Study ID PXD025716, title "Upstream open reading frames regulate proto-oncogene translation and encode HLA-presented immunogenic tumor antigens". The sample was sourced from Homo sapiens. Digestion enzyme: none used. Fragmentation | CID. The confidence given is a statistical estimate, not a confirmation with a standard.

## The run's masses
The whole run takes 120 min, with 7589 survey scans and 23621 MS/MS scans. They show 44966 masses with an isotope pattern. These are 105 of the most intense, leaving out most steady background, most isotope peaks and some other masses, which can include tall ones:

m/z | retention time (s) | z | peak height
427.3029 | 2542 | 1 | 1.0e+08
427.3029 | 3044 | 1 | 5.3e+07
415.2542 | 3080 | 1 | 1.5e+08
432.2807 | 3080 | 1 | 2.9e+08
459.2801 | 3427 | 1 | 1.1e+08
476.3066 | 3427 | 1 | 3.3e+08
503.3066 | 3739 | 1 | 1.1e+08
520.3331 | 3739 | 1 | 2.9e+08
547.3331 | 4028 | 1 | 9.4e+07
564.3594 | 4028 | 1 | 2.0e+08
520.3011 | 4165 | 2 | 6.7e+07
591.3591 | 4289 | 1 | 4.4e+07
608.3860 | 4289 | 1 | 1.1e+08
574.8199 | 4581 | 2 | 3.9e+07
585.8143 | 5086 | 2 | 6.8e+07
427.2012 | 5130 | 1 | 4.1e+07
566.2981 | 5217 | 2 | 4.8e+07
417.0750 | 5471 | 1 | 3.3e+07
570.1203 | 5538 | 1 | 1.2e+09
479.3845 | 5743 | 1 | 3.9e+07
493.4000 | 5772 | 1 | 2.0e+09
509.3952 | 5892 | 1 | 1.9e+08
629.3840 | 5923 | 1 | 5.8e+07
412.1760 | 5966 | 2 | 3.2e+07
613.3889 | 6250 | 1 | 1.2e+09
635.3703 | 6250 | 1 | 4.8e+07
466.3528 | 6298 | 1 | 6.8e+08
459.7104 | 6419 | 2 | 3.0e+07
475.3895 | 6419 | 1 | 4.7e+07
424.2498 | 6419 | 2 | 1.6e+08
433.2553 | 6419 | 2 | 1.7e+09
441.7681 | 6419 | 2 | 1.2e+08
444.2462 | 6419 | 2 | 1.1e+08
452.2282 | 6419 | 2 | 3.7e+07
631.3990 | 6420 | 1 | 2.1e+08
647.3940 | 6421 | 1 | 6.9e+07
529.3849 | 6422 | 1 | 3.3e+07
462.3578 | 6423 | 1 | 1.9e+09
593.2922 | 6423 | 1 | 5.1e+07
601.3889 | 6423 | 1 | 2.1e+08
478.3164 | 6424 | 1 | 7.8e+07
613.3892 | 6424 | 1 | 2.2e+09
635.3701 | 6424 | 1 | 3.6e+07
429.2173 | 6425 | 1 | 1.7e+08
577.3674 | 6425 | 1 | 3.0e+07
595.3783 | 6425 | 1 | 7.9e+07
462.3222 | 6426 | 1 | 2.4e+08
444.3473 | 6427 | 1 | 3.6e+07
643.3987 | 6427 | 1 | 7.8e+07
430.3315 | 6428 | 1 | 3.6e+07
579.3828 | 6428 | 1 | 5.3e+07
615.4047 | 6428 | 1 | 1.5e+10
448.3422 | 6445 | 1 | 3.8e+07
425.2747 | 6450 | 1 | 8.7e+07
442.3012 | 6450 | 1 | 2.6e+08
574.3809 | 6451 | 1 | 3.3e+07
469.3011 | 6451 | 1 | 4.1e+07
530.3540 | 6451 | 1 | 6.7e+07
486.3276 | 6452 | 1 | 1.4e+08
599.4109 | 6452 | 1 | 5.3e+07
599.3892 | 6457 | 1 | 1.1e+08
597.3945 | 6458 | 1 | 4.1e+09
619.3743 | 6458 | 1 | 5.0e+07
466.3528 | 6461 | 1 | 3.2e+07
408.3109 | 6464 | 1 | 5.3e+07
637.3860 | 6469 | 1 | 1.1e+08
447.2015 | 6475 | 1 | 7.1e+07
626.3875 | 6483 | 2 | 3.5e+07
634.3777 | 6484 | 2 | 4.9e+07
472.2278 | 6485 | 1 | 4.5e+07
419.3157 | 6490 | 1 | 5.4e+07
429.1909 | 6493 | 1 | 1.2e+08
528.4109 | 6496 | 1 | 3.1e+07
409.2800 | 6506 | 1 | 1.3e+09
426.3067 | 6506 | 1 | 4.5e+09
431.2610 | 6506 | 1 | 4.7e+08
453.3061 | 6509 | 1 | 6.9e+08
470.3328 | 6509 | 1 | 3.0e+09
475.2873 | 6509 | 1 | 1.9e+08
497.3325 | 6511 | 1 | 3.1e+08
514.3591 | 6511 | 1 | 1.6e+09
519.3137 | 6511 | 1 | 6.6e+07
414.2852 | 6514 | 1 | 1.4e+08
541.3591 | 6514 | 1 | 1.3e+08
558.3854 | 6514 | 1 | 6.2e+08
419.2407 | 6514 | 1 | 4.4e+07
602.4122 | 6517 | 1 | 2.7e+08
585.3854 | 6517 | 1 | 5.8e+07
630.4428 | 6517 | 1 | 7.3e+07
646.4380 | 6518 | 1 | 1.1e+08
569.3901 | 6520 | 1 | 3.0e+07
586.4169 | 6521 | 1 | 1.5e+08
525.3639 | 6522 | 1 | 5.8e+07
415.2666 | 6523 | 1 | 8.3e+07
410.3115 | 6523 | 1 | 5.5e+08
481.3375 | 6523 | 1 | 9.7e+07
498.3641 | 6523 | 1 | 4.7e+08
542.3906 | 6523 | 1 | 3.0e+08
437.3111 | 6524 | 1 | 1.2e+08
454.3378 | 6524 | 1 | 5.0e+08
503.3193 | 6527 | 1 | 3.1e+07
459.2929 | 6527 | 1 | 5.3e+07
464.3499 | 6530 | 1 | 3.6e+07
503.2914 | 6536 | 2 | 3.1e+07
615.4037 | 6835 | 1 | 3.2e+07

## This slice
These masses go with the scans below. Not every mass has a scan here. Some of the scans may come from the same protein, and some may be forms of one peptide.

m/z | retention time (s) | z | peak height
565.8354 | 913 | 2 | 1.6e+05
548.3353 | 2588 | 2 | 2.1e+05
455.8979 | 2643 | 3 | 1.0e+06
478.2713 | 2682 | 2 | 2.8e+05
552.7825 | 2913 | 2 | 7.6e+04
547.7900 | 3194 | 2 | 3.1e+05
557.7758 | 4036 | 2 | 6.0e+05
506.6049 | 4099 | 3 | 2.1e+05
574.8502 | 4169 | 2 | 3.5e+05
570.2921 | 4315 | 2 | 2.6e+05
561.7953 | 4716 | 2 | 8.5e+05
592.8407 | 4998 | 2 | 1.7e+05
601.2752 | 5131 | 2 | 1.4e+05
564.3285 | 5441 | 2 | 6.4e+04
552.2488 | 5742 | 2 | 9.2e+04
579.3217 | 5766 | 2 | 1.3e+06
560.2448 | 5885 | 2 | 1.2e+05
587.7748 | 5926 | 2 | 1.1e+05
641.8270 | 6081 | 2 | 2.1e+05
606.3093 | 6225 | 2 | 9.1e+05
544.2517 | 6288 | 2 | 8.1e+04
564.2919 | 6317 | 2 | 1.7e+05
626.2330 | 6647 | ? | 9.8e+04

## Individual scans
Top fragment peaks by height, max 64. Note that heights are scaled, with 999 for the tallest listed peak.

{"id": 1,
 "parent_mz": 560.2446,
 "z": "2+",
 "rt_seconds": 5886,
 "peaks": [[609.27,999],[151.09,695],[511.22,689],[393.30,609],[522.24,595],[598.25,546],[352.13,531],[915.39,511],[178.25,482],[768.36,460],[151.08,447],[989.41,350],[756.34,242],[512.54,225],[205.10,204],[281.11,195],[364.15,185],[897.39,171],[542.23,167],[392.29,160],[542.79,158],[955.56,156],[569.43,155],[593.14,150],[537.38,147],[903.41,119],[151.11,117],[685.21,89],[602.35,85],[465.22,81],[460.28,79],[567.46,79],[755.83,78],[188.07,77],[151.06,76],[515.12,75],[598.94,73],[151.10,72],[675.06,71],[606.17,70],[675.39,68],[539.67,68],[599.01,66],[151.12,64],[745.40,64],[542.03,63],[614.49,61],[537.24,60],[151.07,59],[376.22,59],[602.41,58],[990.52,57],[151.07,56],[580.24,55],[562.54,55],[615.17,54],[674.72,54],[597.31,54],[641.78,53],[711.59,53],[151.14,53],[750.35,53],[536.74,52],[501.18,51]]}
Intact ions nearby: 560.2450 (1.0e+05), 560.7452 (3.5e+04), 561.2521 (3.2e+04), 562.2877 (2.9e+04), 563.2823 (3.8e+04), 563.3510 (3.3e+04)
Top candidate: SEFFSGLM[Oxidation]W (prob. 99%)
Source protein: NADH dehydrogenase [ubiquinone] 1 beta subcomplex subunit 2, mitochondrial (NDUFB2, O95178)
Peak assignments:
mz,ion
205.10,y1
352.13,y2
364.15,b3
465.22,y3
511.22,b4
522.24,y4
580.24,b5-H2O
598.25,b5
609.27,y5
750.35,b7-H2O
756.34,y6
768.36,b7
897.39,b8-H2O
903.41,y7
915.39,b8

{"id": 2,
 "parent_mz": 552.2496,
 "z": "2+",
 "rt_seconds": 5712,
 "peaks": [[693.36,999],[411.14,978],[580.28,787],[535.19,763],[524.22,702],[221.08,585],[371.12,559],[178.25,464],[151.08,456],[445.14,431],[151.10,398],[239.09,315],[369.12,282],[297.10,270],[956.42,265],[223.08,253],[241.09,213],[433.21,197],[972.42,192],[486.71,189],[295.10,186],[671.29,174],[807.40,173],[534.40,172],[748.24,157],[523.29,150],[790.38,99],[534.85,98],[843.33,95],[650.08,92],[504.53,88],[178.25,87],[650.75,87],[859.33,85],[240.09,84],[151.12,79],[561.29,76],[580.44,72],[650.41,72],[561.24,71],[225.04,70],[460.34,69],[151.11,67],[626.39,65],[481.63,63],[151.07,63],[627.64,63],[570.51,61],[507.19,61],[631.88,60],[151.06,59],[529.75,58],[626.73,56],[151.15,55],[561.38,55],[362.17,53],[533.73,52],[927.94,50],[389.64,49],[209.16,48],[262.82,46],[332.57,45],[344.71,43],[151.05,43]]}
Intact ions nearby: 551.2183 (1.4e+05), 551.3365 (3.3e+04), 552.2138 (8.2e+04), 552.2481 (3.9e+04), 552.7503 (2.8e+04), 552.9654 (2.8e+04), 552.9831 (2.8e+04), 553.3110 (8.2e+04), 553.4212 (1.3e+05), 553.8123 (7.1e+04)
Top candidate: VFDAFLNM[Oxidation]M (prob. 60%) or VFDAFLNMM[Oxidation] (prob. 35%)
Source protein: Phosphatidylinositol 4-kinase alpha (PI4KA, P42356)
Peak assignments (best match):
mz,ion
362.17,b3
411.14,y3
433.21,b4
507.19,y4-NH3
524.22,y4
580.28,b5
671.29,y5
693.36,b6
790.38,b7-NH3
807.40,b7

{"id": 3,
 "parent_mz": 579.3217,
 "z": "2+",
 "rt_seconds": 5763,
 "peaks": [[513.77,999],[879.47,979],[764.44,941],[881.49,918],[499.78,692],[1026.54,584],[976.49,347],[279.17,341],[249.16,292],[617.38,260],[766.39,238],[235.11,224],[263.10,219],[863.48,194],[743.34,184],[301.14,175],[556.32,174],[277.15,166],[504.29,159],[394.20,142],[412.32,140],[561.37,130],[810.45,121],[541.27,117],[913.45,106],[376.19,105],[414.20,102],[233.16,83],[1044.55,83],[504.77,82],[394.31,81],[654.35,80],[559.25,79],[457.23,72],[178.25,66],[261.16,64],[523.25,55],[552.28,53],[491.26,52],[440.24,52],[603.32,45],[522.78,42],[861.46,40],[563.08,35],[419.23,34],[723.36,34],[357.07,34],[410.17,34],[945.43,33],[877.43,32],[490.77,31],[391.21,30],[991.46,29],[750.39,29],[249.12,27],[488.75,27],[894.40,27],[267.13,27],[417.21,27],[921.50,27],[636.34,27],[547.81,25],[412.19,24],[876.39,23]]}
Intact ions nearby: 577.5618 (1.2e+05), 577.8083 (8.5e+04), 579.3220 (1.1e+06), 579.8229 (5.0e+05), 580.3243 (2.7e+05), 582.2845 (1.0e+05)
Top candidate: LYARLFDFL (prob. 99%)
Source protein: Unconventional myosin-If (MYO1F, O00160)
Peak assignments:
mz,ion
235.11,int. YA
249.16,a2
261.16,y2-H2O
263.10,int. FD
277.15,b2
279.17,y2
376.19,y3-H2O
391.21,int. YAR
394.20,y3
410.17,int. FDF
440.24,b7^2
504.29,b4
504.77,b8-H2O^2
513.77,b8^2
522.78,y8^2
523.25,y4-H2O
541.27,y4
617.38,b5
636.34,y5-H2O
654.35,y5
764.44,b6
810.45,y6
861.46,b7-H2O
863.48,y7-H2O
879.47,b7
881.49,y7
1026.54,b8
1044.55,y8
Probably mixed in: VYPGYYFTF (2+), giving y2 267.13, y3 414.20, b4 417.21, b6 743.34, y7 894.40, b8 991.46

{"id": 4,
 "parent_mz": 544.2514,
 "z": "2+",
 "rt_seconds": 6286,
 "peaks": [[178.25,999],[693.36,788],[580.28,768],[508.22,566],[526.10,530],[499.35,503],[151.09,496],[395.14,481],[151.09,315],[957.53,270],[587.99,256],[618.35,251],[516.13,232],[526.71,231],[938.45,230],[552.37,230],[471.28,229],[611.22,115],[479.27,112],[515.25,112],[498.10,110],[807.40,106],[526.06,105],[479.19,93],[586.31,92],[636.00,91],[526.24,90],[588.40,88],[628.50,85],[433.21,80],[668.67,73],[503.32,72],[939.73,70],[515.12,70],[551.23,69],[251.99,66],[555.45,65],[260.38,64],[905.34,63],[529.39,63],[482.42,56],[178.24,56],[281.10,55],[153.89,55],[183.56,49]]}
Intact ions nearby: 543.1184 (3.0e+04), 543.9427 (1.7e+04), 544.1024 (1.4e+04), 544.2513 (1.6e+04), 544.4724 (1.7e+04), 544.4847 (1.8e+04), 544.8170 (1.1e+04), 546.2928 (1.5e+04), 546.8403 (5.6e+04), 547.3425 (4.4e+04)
Top candidate: VFDAFLNMM (prob. 99%)
Source protein: Phosphatidylinositol 4-kinase alpha (PI4KA, P42356)
Peak assignments:
mz,ion
281.10,y2
395.14,y3
433.21,b4
508.22,y4
580.28,b5
693.36,b6
807.40,b7
938.45,b8

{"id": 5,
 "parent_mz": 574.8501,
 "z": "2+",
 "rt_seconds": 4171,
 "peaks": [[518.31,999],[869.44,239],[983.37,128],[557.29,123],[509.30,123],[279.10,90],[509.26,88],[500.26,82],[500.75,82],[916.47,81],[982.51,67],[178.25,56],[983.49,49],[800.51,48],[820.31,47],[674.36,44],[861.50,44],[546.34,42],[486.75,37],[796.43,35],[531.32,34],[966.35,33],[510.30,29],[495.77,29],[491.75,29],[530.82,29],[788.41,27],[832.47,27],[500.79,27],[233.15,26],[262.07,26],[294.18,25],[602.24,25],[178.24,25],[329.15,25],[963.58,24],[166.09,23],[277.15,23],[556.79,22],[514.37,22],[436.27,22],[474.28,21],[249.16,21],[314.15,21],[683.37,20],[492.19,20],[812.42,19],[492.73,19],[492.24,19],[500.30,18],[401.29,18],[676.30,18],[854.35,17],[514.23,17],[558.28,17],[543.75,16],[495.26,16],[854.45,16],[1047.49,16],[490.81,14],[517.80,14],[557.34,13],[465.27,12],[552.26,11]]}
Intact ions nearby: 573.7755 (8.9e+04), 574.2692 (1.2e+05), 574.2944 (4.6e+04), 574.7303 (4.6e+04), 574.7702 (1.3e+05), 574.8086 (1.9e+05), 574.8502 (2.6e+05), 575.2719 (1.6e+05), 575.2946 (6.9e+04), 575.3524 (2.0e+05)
Top candidate: APYFRLLRL (prob. 90%)
Source protein: Fanconi anemia group D2 protein (FANCD2, Q9BXW9)
Peak assignments:
mz,ion
314.15,b3-H2O
401.29,y3
490.81,y7^2
500.30,b8-H2O^2
500.79,b8-NH3^2
509.30,b8^2
514.37,y4
530.82,y8-NH3^2
531.32,y8-NH3^2 isotope
800.51,y6-NH3
861.50,b7
963.58,y7-NH3

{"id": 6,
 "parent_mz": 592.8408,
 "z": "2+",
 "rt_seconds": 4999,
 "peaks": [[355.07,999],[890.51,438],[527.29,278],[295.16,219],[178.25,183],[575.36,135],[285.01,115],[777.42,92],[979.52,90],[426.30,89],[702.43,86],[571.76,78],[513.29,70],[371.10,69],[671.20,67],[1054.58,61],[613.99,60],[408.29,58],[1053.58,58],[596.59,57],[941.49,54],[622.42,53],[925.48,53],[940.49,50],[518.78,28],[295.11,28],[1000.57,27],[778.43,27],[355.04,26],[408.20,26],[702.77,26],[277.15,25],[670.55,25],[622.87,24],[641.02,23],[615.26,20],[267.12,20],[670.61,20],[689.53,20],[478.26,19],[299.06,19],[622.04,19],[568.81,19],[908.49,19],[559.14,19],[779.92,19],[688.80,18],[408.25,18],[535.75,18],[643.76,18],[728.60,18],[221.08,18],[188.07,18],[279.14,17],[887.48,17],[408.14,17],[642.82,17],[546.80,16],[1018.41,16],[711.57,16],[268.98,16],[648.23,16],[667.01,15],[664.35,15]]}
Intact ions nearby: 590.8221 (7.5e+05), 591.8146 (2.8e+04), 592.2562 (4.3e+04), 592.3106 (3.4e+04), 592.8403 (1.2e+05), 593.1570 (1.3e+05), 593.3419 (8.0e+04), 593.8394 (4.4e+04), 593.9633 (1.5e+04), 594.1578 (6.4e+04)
Top candidate: MYLKQILYL (prob. 99%)
Source protein: ATP-dependent DNA helicase DDX11 (DDX11, Q96FC9) (or a close relative)
Peak assignments:
mz,ion
267.12,a2
277.15,y2-H2O
295.11,b2
295.16,y2
408.20,b3
408.25,y3
518.78,b8-NH3^2
527.29,b8^2
664.35,b5
777.42,b6
890.51,b7
1053.58,b8
1054.58,b8 isotope

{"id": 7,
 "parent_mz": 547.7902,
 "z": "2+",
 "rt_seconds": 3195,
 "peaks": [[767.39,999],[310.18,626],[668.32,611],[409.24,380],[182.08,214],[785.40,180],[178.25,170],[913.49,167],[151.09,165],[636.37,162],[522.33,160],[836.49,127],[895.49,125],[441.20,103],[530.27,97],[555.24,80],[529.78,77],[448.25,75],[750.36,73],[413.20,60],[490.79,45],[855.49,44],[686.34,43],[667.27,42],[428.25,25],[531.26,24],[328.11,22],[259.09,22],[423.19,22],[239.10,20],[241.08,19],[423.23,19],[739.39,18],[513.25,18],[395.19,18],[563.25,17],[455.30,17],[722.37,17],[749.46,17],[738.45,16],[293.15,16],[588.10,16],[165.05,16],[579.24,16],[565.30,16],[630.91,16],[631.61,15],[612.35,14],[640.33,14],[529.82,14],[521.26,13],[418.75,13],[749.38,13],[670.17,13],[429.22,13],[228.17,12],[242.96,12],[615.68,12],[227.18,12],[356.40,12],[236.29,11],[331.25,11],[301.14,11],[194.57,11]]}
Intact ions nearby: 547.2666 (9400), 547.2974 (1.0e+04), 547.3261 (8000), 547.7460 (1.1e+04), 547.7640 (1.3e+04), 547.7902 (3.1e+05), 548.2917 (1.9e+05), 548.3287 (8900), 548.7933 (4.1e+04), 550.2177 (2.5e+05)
Top candidate: EESLNIVKY (prob. 99%)
Source protein: Vacuolar fusion protein CCZ1 homolog (CCZ1, P86791)
Peak assignments:
mz,ion
182.08,y1
228.17,int. VK
241.08,b2-H2O
259.09,b2
293.15,y2-NH3
310.18,y2
328.11,b3-H2O
409.24,y3
418.75,y7^2
428.25,int. SLNI
441.20,b4-H2O
448.25,b8-H2O^2
455.30,int. NIVK
522.33,y4
555.24,b5-H2O
636.37,y5
668.32,b6-H2O
686.34,b6
749.46,y6
767.39,b7-H2O
785.40,b7
836.49,y7
895.49,b8-H2O
913.49,b8

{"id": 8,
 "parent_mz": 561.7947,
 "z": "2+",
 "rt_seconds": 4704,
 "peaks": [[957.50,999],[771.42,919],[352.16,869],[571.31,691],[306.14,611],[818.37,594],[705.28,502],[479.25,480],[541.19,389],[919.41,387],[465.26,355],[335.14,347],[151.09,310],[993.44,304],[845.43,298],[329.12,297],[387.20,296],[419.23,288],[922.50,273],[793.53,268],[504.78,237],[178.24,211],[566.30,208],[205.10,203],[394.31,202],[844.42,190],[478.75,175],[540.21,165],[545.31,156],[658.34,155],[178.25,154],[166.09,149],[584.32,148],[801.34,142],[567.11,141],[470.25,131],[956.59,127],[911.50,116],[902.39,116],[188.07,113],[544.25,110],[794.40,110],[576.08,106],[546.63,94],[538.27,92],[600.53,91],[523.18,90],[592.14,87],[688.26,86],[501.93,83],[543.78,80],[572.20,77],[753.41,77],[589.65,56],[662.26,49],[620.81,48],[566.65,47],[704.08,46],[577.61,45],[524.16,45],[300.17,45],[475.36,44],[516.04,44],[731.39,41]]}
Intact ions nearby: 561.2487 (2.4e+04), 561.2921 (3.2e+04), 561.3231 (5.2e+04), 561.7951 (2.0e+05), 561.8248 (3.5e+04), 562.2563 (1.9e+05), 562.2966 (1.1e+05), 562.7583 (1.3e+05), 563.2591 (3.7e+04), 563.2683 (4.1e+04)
Top candidate: AEKEISLWF (prob. 99%)
Source protein: Nucleoside diphosphate kinase B (NME2, P22392)
Peak assignments:
mz,ion
166.09,y1
352.16,y2
387.20,int. SLW
470.25,b8-H2O^2
479.25,b8^2
571.31,b5
658.34,b6
753.41,b7-H2O
771.42,b7
794.40,y6
922.50,y7
957.50,b8
Probably mixed in: AENNEFITW (2+), giving y1 205.10, y2 306.14, y3 419.23, y4 566.30, b6 705.28, b7 818.37, b8 919.41

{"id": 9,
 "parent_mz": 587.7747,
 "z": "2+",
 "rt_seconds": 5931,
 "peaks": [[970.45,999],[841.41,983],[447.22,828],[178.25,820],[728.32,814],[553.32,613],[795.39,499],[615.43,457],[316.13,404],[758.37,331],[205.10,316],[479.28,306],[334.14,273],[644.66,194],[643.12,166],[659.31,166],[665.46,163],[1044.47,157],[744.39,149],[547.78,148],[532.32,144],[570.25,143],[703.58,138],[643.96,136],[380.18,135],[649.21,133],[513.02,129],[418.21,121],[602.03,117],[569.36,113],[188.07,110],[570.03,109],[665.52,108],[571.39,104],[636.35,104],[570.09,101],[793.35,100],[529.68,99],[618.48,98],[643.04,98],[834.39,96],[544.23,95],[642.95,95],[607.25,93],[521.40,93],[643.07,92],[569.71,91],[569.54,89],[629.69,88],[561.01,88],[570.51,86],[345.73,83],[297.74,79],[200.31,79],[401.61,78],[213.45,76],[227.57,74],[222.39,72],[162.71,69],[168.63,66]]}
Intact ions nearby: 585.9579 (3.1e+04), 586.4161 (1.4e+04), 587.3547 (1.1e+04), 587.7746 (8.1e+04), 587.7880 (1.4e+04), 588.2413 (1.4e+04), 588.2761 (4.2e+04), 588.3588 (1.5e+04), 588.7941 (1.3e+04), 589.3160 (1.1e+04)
Top candidate: WEDPSLLEW (prob. 99%)
Source protein: RNA-binding protein 42 (RBM42, Q9BTD8)
Peak assignments:
mz,ion
205.10,y1
316.13,b2
334.14,y2
447.22,y3
728.32,b6
744.39,y6
841.41,b7
970.45,b8

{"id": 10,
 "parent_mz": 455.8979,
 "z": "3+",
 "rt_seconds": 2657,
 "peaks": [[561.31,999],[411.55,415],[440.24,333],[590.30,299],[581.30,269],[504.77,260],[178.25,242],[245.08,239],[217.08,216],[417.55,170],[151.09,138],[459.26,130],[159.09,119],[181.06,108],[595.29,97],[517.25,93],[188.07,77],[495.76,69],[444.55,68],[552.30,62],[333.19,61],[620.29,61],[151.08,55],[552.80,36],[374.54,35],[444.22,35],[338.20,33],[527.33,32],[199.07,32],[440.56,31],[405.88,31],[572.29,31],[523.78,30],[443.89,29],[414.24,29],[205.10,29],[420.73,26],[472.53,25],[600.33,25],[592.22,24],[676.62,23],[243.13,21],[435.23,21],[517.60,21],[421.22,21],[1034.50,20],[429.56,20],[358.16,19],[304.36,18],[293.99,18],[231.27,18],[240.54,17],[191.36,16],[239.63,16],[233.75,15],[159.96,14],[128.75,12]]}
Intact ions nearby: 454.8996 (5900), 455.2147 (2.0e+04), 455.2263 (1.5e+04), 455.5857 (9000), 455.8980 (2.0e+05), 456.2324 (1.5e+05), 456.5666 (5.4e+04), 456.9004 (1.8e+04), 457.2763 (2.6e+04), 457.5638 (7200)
Top candidate: DEIERKFDKW (prob. 99%)
Source protein: U4/U6 small nuclear ribonucleoprotein Prp31 (PRPF31, Q8WWY3)
Peak assignments:
mz,ion
159.09,imm(W)
205.10,y1
217.08,a2
243.13,int. EI
245.08,b2
333.19,y2
358.16,b3
374.54,y8^3
414.24,int. ERK
417.55,y9^3
440.24,y6^2
495.76,y7-H2O^2
504.77,y7^2
517.25,b8^2
527.33,int. IERK
552.30,y8-H2O^2
552.80,y8-NH3^2
561.31,y8^2
572.29,b9-H2O^2
581.30,b9^2
595.29,y4

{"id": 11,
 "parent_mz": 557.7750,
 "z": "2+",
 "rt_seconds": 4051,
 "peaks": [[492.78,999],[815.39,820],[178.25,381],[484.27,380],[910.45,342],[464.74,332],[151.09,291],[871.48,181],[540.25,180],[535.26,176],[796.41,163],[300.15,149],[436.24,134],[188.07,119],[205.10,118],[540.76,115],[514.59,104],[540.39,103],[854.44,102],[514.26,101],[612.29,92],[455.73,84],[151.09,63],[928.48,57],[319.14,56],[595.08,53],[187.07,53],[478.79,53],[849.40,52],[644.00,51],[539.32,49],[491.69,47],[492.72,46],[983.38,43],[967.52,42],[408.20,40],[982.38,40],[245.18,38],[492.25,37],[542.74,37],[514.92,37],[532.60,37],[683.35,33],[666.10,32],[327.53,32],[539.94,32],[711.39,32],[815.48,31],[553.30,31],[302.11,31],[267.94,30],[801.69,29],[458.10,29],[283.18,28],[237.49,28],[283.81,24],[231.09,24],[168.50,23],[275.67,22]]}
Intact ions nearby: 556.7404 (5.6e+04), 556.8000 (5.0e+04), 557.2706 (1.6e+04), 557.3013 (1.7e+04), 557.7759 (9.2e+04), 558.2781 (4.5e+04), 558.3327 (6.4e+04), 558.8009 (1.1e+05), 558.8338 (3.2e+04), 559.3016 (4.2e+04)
Top candidate: GELPRGWNW (prob. 99%)
Source protein: RWD domain-containing protein 4 (RWDD4, Q6NW29)
Peak assignments:
mz,ion
187.07,b2
205.10,y1
300.15,b3
302.11,y2-NH3
319.14,y2
408.20,y6^2
455.73,b8^2
464.74,y7^2
553.30,b5
796.41,b7
815.39,y6
910.45,b8
928.48,y7

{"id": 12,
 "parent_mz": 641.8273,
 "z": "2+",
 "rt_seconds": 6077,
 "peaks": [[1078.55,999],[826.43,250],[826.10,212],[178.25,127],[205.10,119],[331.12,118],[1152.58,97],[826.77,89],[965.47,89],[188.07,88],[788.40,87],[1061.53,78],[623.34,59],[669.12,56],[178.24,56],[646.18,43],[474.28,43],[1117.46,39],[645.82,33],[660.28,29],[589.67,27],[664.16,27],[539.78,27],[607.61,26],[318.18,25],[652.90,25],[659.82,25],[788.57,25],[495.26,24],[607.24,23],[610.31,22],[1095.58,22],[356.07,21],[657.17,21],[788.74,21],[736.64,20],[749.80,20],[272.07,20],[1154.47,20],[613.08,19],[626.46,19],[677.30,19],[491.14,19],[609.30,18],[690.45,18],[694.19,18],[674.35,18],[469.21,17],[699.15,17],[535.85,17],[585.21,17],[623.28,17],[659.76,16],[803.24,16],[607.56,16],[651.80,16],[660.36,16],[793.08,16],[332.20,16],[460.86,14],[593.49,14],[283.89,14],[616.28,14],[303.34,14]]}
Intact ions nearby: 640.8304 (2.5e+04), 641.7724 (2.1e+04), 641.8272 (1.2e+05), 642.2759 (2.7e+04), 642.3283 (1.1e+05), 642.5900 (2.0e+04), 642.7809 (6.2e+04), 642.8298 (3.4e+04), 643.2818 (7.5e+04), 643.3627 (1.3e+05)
Top candidate: AFLYNDQLIW (prob. 99%)
Source protein: Vacuolar fusion protein CCZ1 homolog (CCZ1, P86791)
Peak assignments:
mz,ion
205.10,y1
318.18,y2
332.20,b3
495.26,b4
609.30,b5
674.35,y5
788.40,y6
965.47,b8
1061.53,b9-NH3
1078.55,b9

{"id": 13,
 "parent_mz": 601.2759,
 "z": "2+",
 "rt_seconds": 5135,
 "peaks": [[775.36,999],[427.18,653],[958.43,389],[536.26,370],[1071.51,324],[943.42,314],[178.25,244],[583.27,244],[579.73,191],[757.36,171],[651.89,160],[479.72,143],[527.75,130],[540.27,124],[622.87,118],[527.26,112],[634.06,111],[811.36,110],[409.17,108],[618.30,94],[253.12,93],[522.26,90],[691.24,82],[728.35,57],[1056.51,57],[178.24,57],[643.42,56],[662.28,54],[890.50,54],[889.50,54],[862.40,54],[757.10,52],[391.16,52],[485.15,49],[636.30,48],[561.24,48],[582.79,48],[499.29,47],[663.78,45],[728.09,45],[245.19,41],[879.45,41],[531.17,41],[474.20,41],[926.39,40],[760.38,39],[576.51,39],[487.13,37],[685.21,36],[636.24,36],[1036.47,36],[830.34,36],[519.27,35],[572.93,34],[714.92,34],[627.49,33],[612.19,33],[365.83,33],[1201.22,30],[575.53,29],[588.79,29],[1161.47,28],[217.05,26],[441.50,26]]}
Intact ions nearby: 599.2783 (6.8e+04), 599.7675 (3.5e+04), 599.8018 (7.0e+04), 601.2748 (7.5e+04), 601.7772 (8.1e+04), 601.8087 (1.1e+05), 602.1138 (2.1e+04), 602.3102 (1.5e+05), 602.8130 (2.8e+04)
Top candidate: YYFSTISSSF (prob. 99%)
Source protein: Phosphatidylinositol 4-kinase alpha (PI4KA, P42356)
Peak assignments:
mz,ion
253.12,y2
409.17,y4-H2O
427.18,y4
474.20,b3
540.27,y5
561.24,b4
662.28,b5
728.35,y7
757.36,b6-H2O
775.36,b6
862.40,b7
1036.47,b9

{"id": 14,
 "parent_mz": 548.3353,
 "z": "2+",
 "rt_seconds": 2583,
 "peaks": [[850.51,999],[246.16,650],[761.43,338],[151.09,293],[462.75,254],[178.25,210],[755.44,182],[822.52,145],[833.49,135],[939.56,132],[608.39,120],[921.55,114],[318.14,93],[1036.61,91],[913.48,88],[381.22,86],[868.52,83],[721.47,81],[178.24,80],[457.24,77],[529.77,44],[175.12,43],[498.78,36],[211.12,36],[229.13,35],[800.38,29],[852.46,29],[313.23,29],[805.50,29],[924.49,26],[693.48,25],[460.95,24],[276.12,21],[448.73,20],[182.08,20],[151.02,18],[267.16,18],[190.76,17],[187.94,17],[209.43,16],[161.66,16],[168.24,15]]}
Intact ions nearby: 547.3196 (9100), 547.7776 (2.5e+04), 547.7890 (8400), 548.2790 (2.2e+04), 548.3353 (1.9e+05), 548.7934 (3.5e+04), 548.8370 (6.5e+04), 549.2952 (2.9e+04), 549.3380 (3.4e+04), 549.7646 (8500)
Top candidate: RALPGLLEAR (prob. 99%)
Source protein: Embigin (EMB, Q6PCB8)
Peak assignments:
mz,ion
175.12,y1
211.12,b2-NH3
229.13,y2-NH3
246.16,y2
313.23,a3
608.39,b6
693.48,a7
721.47,b7
755.44,y7
822.52,a8
833.49,b8-NH3
850.51,b8
868.52,y8
921.55,b9
939.56,y9

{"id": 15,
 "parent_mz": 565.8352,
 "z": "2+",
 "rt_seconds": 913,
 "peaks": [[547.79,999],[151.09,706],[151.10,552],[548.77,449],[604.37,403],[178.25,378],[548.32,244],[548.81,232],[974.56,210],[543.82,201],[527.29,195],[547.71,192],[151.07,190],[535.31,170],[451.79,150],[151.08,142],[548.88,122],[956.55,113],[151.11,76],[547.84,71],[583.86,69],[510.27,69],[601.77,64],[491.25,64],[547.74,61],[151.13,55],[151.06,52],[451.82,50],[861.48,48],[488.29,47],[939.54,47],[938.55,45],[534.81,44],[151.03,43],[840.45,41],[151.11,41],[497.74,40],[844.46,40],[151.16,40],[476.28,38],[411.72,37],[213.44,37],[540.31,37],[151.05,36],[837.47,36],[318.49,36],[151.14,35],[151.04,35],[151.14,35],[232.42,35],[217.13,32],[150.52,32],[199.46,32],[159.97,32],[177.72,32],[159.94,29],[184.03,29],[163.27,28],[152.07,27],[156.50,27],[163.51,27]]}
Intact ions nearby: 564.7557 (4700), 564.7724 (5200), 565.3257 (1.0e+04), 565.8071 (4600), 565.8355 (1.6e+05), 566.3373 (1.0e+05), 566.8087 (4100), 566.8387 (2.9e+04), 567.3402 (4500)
Top candidate: RLQEKLTSR (prob. 90%)
Source protein: Unconventional myosin-If (MYO1F, O00160)
Peak assignments:
mz,ion
476.28,y4
510.27,b4-NH3
527.29,b4
604.37,y5
844.46,y7-NH3
861.48,y7
938.55,b8-H2O
956.55,b8
974.56,y8

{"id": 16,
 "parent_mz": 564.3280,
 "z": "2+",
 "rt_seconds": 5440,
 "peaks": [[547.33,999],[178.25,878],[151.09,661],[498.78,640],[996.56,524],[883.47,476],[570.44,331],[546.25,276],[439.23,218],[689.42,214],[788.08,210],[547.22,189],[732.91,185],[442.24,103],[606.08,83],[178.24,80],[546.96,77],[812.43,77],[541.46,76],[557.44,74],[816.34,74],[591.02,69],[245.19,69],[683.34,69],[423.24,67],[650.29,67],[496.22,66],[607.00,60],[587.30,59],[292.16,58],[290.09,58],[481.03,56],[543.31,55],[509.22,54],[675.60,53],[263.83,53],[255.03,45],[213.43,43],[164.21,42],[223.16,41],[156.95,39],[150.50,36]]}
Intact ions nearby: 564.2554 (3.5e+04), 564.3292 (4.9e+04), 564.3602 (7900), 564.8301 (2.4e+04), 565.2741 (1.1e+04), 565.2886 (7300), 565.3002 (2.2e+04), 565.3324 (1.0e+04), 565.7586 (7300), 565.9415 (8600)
Top candidate: KYFPYLALI (prob. 99%)
Source protein: Volume-regulated anion channel subunit LRRC8D (LRRC8D, Q7L1W4)
Peak assignments:
mz,ion
245.19,y2
292.16,b2
439.23,b3
442.24,b7^2
498.78,b8^2
689.42,y6
812.43,b6
883.47,b7
996.56,b8

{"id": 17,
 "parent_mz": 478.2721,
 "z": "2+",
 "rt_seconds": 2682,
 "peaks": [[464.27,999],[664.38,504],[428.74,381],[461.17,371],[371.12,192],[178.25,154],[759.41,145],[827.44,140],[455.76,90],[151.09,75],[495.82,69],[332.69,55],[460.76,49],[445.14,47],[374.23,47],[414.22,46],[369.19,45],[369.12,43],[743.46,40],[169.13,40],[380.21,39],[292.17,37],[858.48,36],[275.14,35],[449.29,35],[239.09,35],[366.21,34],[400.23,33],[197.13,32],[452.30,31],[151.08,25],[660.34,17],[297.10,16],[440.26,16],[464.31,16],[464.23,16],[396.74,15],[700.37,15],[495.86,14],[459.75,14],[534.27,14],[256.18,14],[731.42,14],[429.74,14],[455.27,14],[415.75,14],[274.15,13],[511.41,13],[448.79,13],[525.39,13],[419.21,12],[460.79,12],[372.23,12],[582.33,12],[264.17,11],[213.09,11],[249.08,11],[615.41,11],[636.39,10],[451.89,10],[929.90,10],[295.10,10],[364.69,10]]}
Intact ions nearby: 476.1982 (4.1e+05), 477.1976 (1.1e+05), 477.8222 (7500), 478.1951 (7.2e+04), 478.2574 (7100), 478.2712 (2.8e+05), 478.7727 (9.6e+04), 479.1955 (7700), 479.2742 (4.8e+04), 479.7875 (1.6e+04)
Top candidate: unknown

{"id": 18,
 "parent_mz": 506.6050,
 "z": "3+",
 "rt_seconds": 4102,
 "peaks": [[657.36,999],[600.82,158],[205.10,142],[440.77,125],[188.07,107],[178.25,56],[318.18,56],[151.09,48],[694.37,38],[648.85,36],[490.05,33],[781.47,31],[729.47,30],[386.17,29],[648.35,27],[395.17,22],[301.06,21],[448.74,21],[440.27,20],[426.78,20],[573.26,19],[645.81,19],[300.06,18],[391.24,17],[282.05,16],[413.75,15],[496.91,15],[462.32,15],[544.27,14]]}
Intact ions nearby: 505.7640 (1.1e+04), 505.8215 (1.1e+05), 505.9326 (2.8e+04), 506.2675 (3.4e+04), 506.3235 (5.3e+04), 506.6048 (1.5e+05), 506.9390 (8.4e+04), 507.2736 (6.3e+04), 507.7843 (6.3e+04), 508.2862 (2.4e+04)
Top candidate: KEWESEGKIILW (prob. 90%)
Source protein: KRAB domain-containing protein 5 (KRBOX5, Q7Z2F6)
Peak assignments:
mz,ion
205.10,y1
318.18,y2
386.17,b6-H2O^2
395.17,b6^2
544.27,b9^2
573.26,b4
600.82,b10^2
648.35,b11-H2O^2
648.85,b11-H2O^2 isotope
657.36,b11^2
729.47,y6

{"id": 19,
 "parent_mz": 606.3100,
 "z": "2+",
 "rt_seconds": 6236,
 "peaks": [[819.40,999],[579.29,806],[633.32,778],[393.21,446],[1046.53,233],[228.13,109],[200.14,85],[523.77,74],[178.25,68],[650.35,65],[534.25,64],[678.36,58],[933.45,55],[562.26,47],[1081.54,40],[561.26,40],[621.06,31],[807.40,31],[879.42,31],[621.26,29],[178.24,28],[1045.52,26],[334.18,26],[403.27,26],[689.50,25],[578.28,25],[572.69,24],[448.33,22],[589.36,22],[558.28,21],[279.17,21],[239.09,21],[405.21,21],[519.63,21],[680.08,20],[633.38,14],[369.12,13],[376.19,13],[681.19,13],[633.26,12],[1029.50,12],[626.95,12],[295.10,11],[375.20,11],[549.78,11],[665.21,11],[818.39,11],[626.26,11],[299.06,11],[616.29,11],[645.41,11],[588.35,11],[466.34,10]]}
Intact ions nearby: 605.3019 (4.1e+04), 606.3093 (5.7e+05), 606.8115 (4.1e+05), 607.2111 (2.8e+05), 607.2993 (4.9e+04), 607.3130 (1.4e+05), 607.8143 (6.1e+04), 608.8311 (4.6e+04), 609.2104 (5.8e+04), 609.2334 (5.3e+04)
Top candidate: IYQEVWNLF (prob. 99%)
Source protein: Phosphatidylinositol 4-kinase alpha (PI4KA, P42356)
Peak assignments:
mz,ion
200.14,int. NL-CO
228.13,int. NL
279.17,y2
375.20,y3-H2O
376.19,y3-NH3
393.21,y3
405.21,b3
534.25,b4
562.26,y4-NH3
579.29,y4
616.29,b5-NH3
633.32,b5
678.36,y5
807.40,y6
819.40,b6
933.45,b7
1029.50,b8-NH3
1046.53,b8

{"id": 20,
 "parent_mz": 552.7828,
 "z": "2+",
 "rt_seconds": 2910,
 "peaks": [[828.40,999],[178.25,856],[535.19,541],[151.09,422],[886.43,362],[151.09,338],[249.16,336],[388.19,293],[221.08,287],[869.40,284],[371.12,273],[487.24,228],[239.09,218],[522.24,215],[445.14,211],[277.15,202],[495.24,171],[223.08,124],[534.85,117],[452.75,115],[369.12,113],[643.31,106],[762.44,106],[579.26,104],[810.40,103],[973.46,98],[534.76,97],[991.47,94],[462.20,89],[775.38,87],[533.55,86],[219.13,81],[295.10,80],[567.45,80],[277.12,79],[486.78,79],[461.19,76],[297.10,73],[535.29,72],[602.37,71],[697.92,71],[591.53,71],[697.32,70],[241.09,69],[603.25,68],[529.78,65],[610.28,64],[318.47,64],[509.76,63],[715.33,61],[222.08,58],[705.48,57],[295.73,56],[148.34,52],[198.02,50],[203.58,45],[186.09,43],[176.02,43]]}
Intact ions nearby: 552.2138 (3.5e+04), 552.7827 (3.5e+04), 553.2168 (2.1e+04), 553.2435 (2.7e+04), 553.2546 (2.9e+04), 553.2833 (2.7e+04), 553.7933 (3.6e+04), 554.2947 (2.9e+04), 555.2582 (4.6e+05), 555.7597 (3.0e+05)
Top candidate: IYLEHTESI (prob. 99%)
Source protein: Fanconi anemia group D2 protein (FANCD2, Q9BXW9)
Peak assignments:
mz,ion
219.13,y2
249.16,a2
277.15,b2
487.24,b8^2
697.32,y6-H2O
715.33,y6
810.40,y7-H2O
828.40,y7
886.43,b7
973.46,b8
991.47,y8

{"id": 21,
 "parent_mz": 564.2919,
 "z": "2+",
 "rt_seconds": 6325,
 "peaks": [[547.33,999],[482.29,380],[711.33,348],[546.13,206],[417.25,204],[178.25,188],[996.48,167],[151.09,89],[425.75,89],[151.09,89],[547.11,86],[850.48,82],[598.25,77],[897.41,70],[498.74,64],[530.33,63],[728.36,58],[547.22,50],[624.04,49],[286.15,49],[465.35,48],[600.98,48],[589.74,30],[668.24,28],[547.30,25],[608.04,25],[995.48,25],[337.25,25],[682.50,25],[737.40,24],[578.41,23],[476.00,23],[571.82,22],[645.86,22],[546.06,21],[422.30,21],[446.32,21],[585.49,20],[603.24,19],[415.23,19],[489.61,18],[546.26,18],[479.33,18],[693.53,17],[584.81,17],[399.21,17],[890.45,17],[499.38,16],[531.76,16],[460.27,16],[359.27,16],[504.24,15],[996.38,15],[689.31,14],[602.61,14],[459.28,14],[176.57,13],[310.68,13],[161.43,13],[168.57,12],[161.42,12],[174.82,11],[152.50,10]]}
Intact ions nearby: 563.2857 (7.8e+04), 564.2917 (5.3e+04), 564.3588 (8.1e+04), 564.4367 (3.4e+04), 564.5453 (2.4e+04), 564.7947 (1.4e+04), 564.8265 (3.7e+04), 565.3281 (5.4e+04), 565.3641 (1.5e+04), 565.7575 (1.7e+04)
Top candidate: YYGDVIWVI (prob. 98%)
Source protein: Protein ILRUN (ILRUN, Q9H6K1)
Peak assignments:
mz,ion
417.25,y3
530.33,y4
598.25,b5
711.33,b6
897.41,b7
996.48,b8

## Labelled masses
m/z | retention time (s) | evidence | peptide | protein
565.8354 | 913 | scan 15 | RLQEKLTSR | MYO1F
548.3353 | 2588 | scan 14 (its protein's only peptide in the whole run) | RALPGLLEAR | EMB (rests on one peptide)
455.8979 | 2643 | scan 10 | DEIERKFDKW | PRPF31
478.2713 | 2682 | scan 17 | no label | -
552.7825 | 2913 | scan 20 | IYLEHTESI | FANCD2
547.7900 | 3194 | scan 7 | EESLNIVKY | CCZ1
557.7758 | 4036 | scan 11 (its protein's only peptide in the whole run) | GELPRGWNW | RWDD4 (rests on one peptide)
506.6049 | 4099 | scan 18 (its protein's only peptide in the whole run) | KEWESEGKIILW | KRBOX5 (rests on one peptide)
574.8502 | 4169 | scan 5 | APYFRLLRL | FANCD2
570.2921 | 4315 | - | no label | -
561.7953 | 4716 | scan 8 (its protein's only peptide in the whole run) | AEKEISLWF | NME2 (rests on one peptide)
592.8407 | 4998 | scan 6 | MYLKQILYL | DDX11 (or a close relative)
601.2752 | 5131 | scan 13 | YYFSTISSSF | PI4KA
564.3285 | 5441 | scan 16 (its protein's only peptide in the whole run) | KYFPYLALI | LRRC8D (rests on one peptide)
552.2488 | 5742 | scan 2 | VFDAFLNM[Oxidation]M (site uncertain) | PI4KA
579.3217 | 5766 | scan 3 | LYARLFDFL | MYO1F
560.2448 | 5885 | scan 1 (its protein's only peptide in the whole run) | SEFFSGLM[Oxidation]W | NDUFB2 (rests on one peptide)
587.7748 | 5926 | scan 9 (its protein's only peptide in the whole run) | WEDPSLLEW | RBM42 (rests on one peptide)
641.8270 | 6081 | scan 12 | AFLYNDQLIW | CCZ1
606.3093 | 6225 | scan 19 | IYQEVWNLF | PI4KA
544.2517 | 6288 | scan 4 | VFDAFLNMM | PI4KA
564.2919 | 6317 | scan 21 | YYGDVIWVI | ILRUN
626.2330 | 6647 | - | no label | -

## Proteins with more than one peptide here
- Scans 2, 4, 13 and 19: 3 peptides of Phosphatidylinositol 4-kinase alpha (PI4KA, P42356). These scans cover residues 299-308, 671-679 and 943-951 of its 2102 residues.
- Scans 3 and 15: 2 peptides of Unconventional myosin-If (MYO1F, O00160). These scans cover residues 316-324 and 357-365 of its 1098 residues.
- Scans 5 and 20: 2 peptides of Fanconi anemia group D2 protein (FANCD2, Q9BXW9). These scans cover residues 731-739 and 1188-1196 of its 1451 residues.
- Scans 7 and 12: 2 peptides of Vacuolar fusion protein CCZ1 homolog (CCZ1, P86791). These scans cover residues 214-222 and 224-233 of its 482 residues.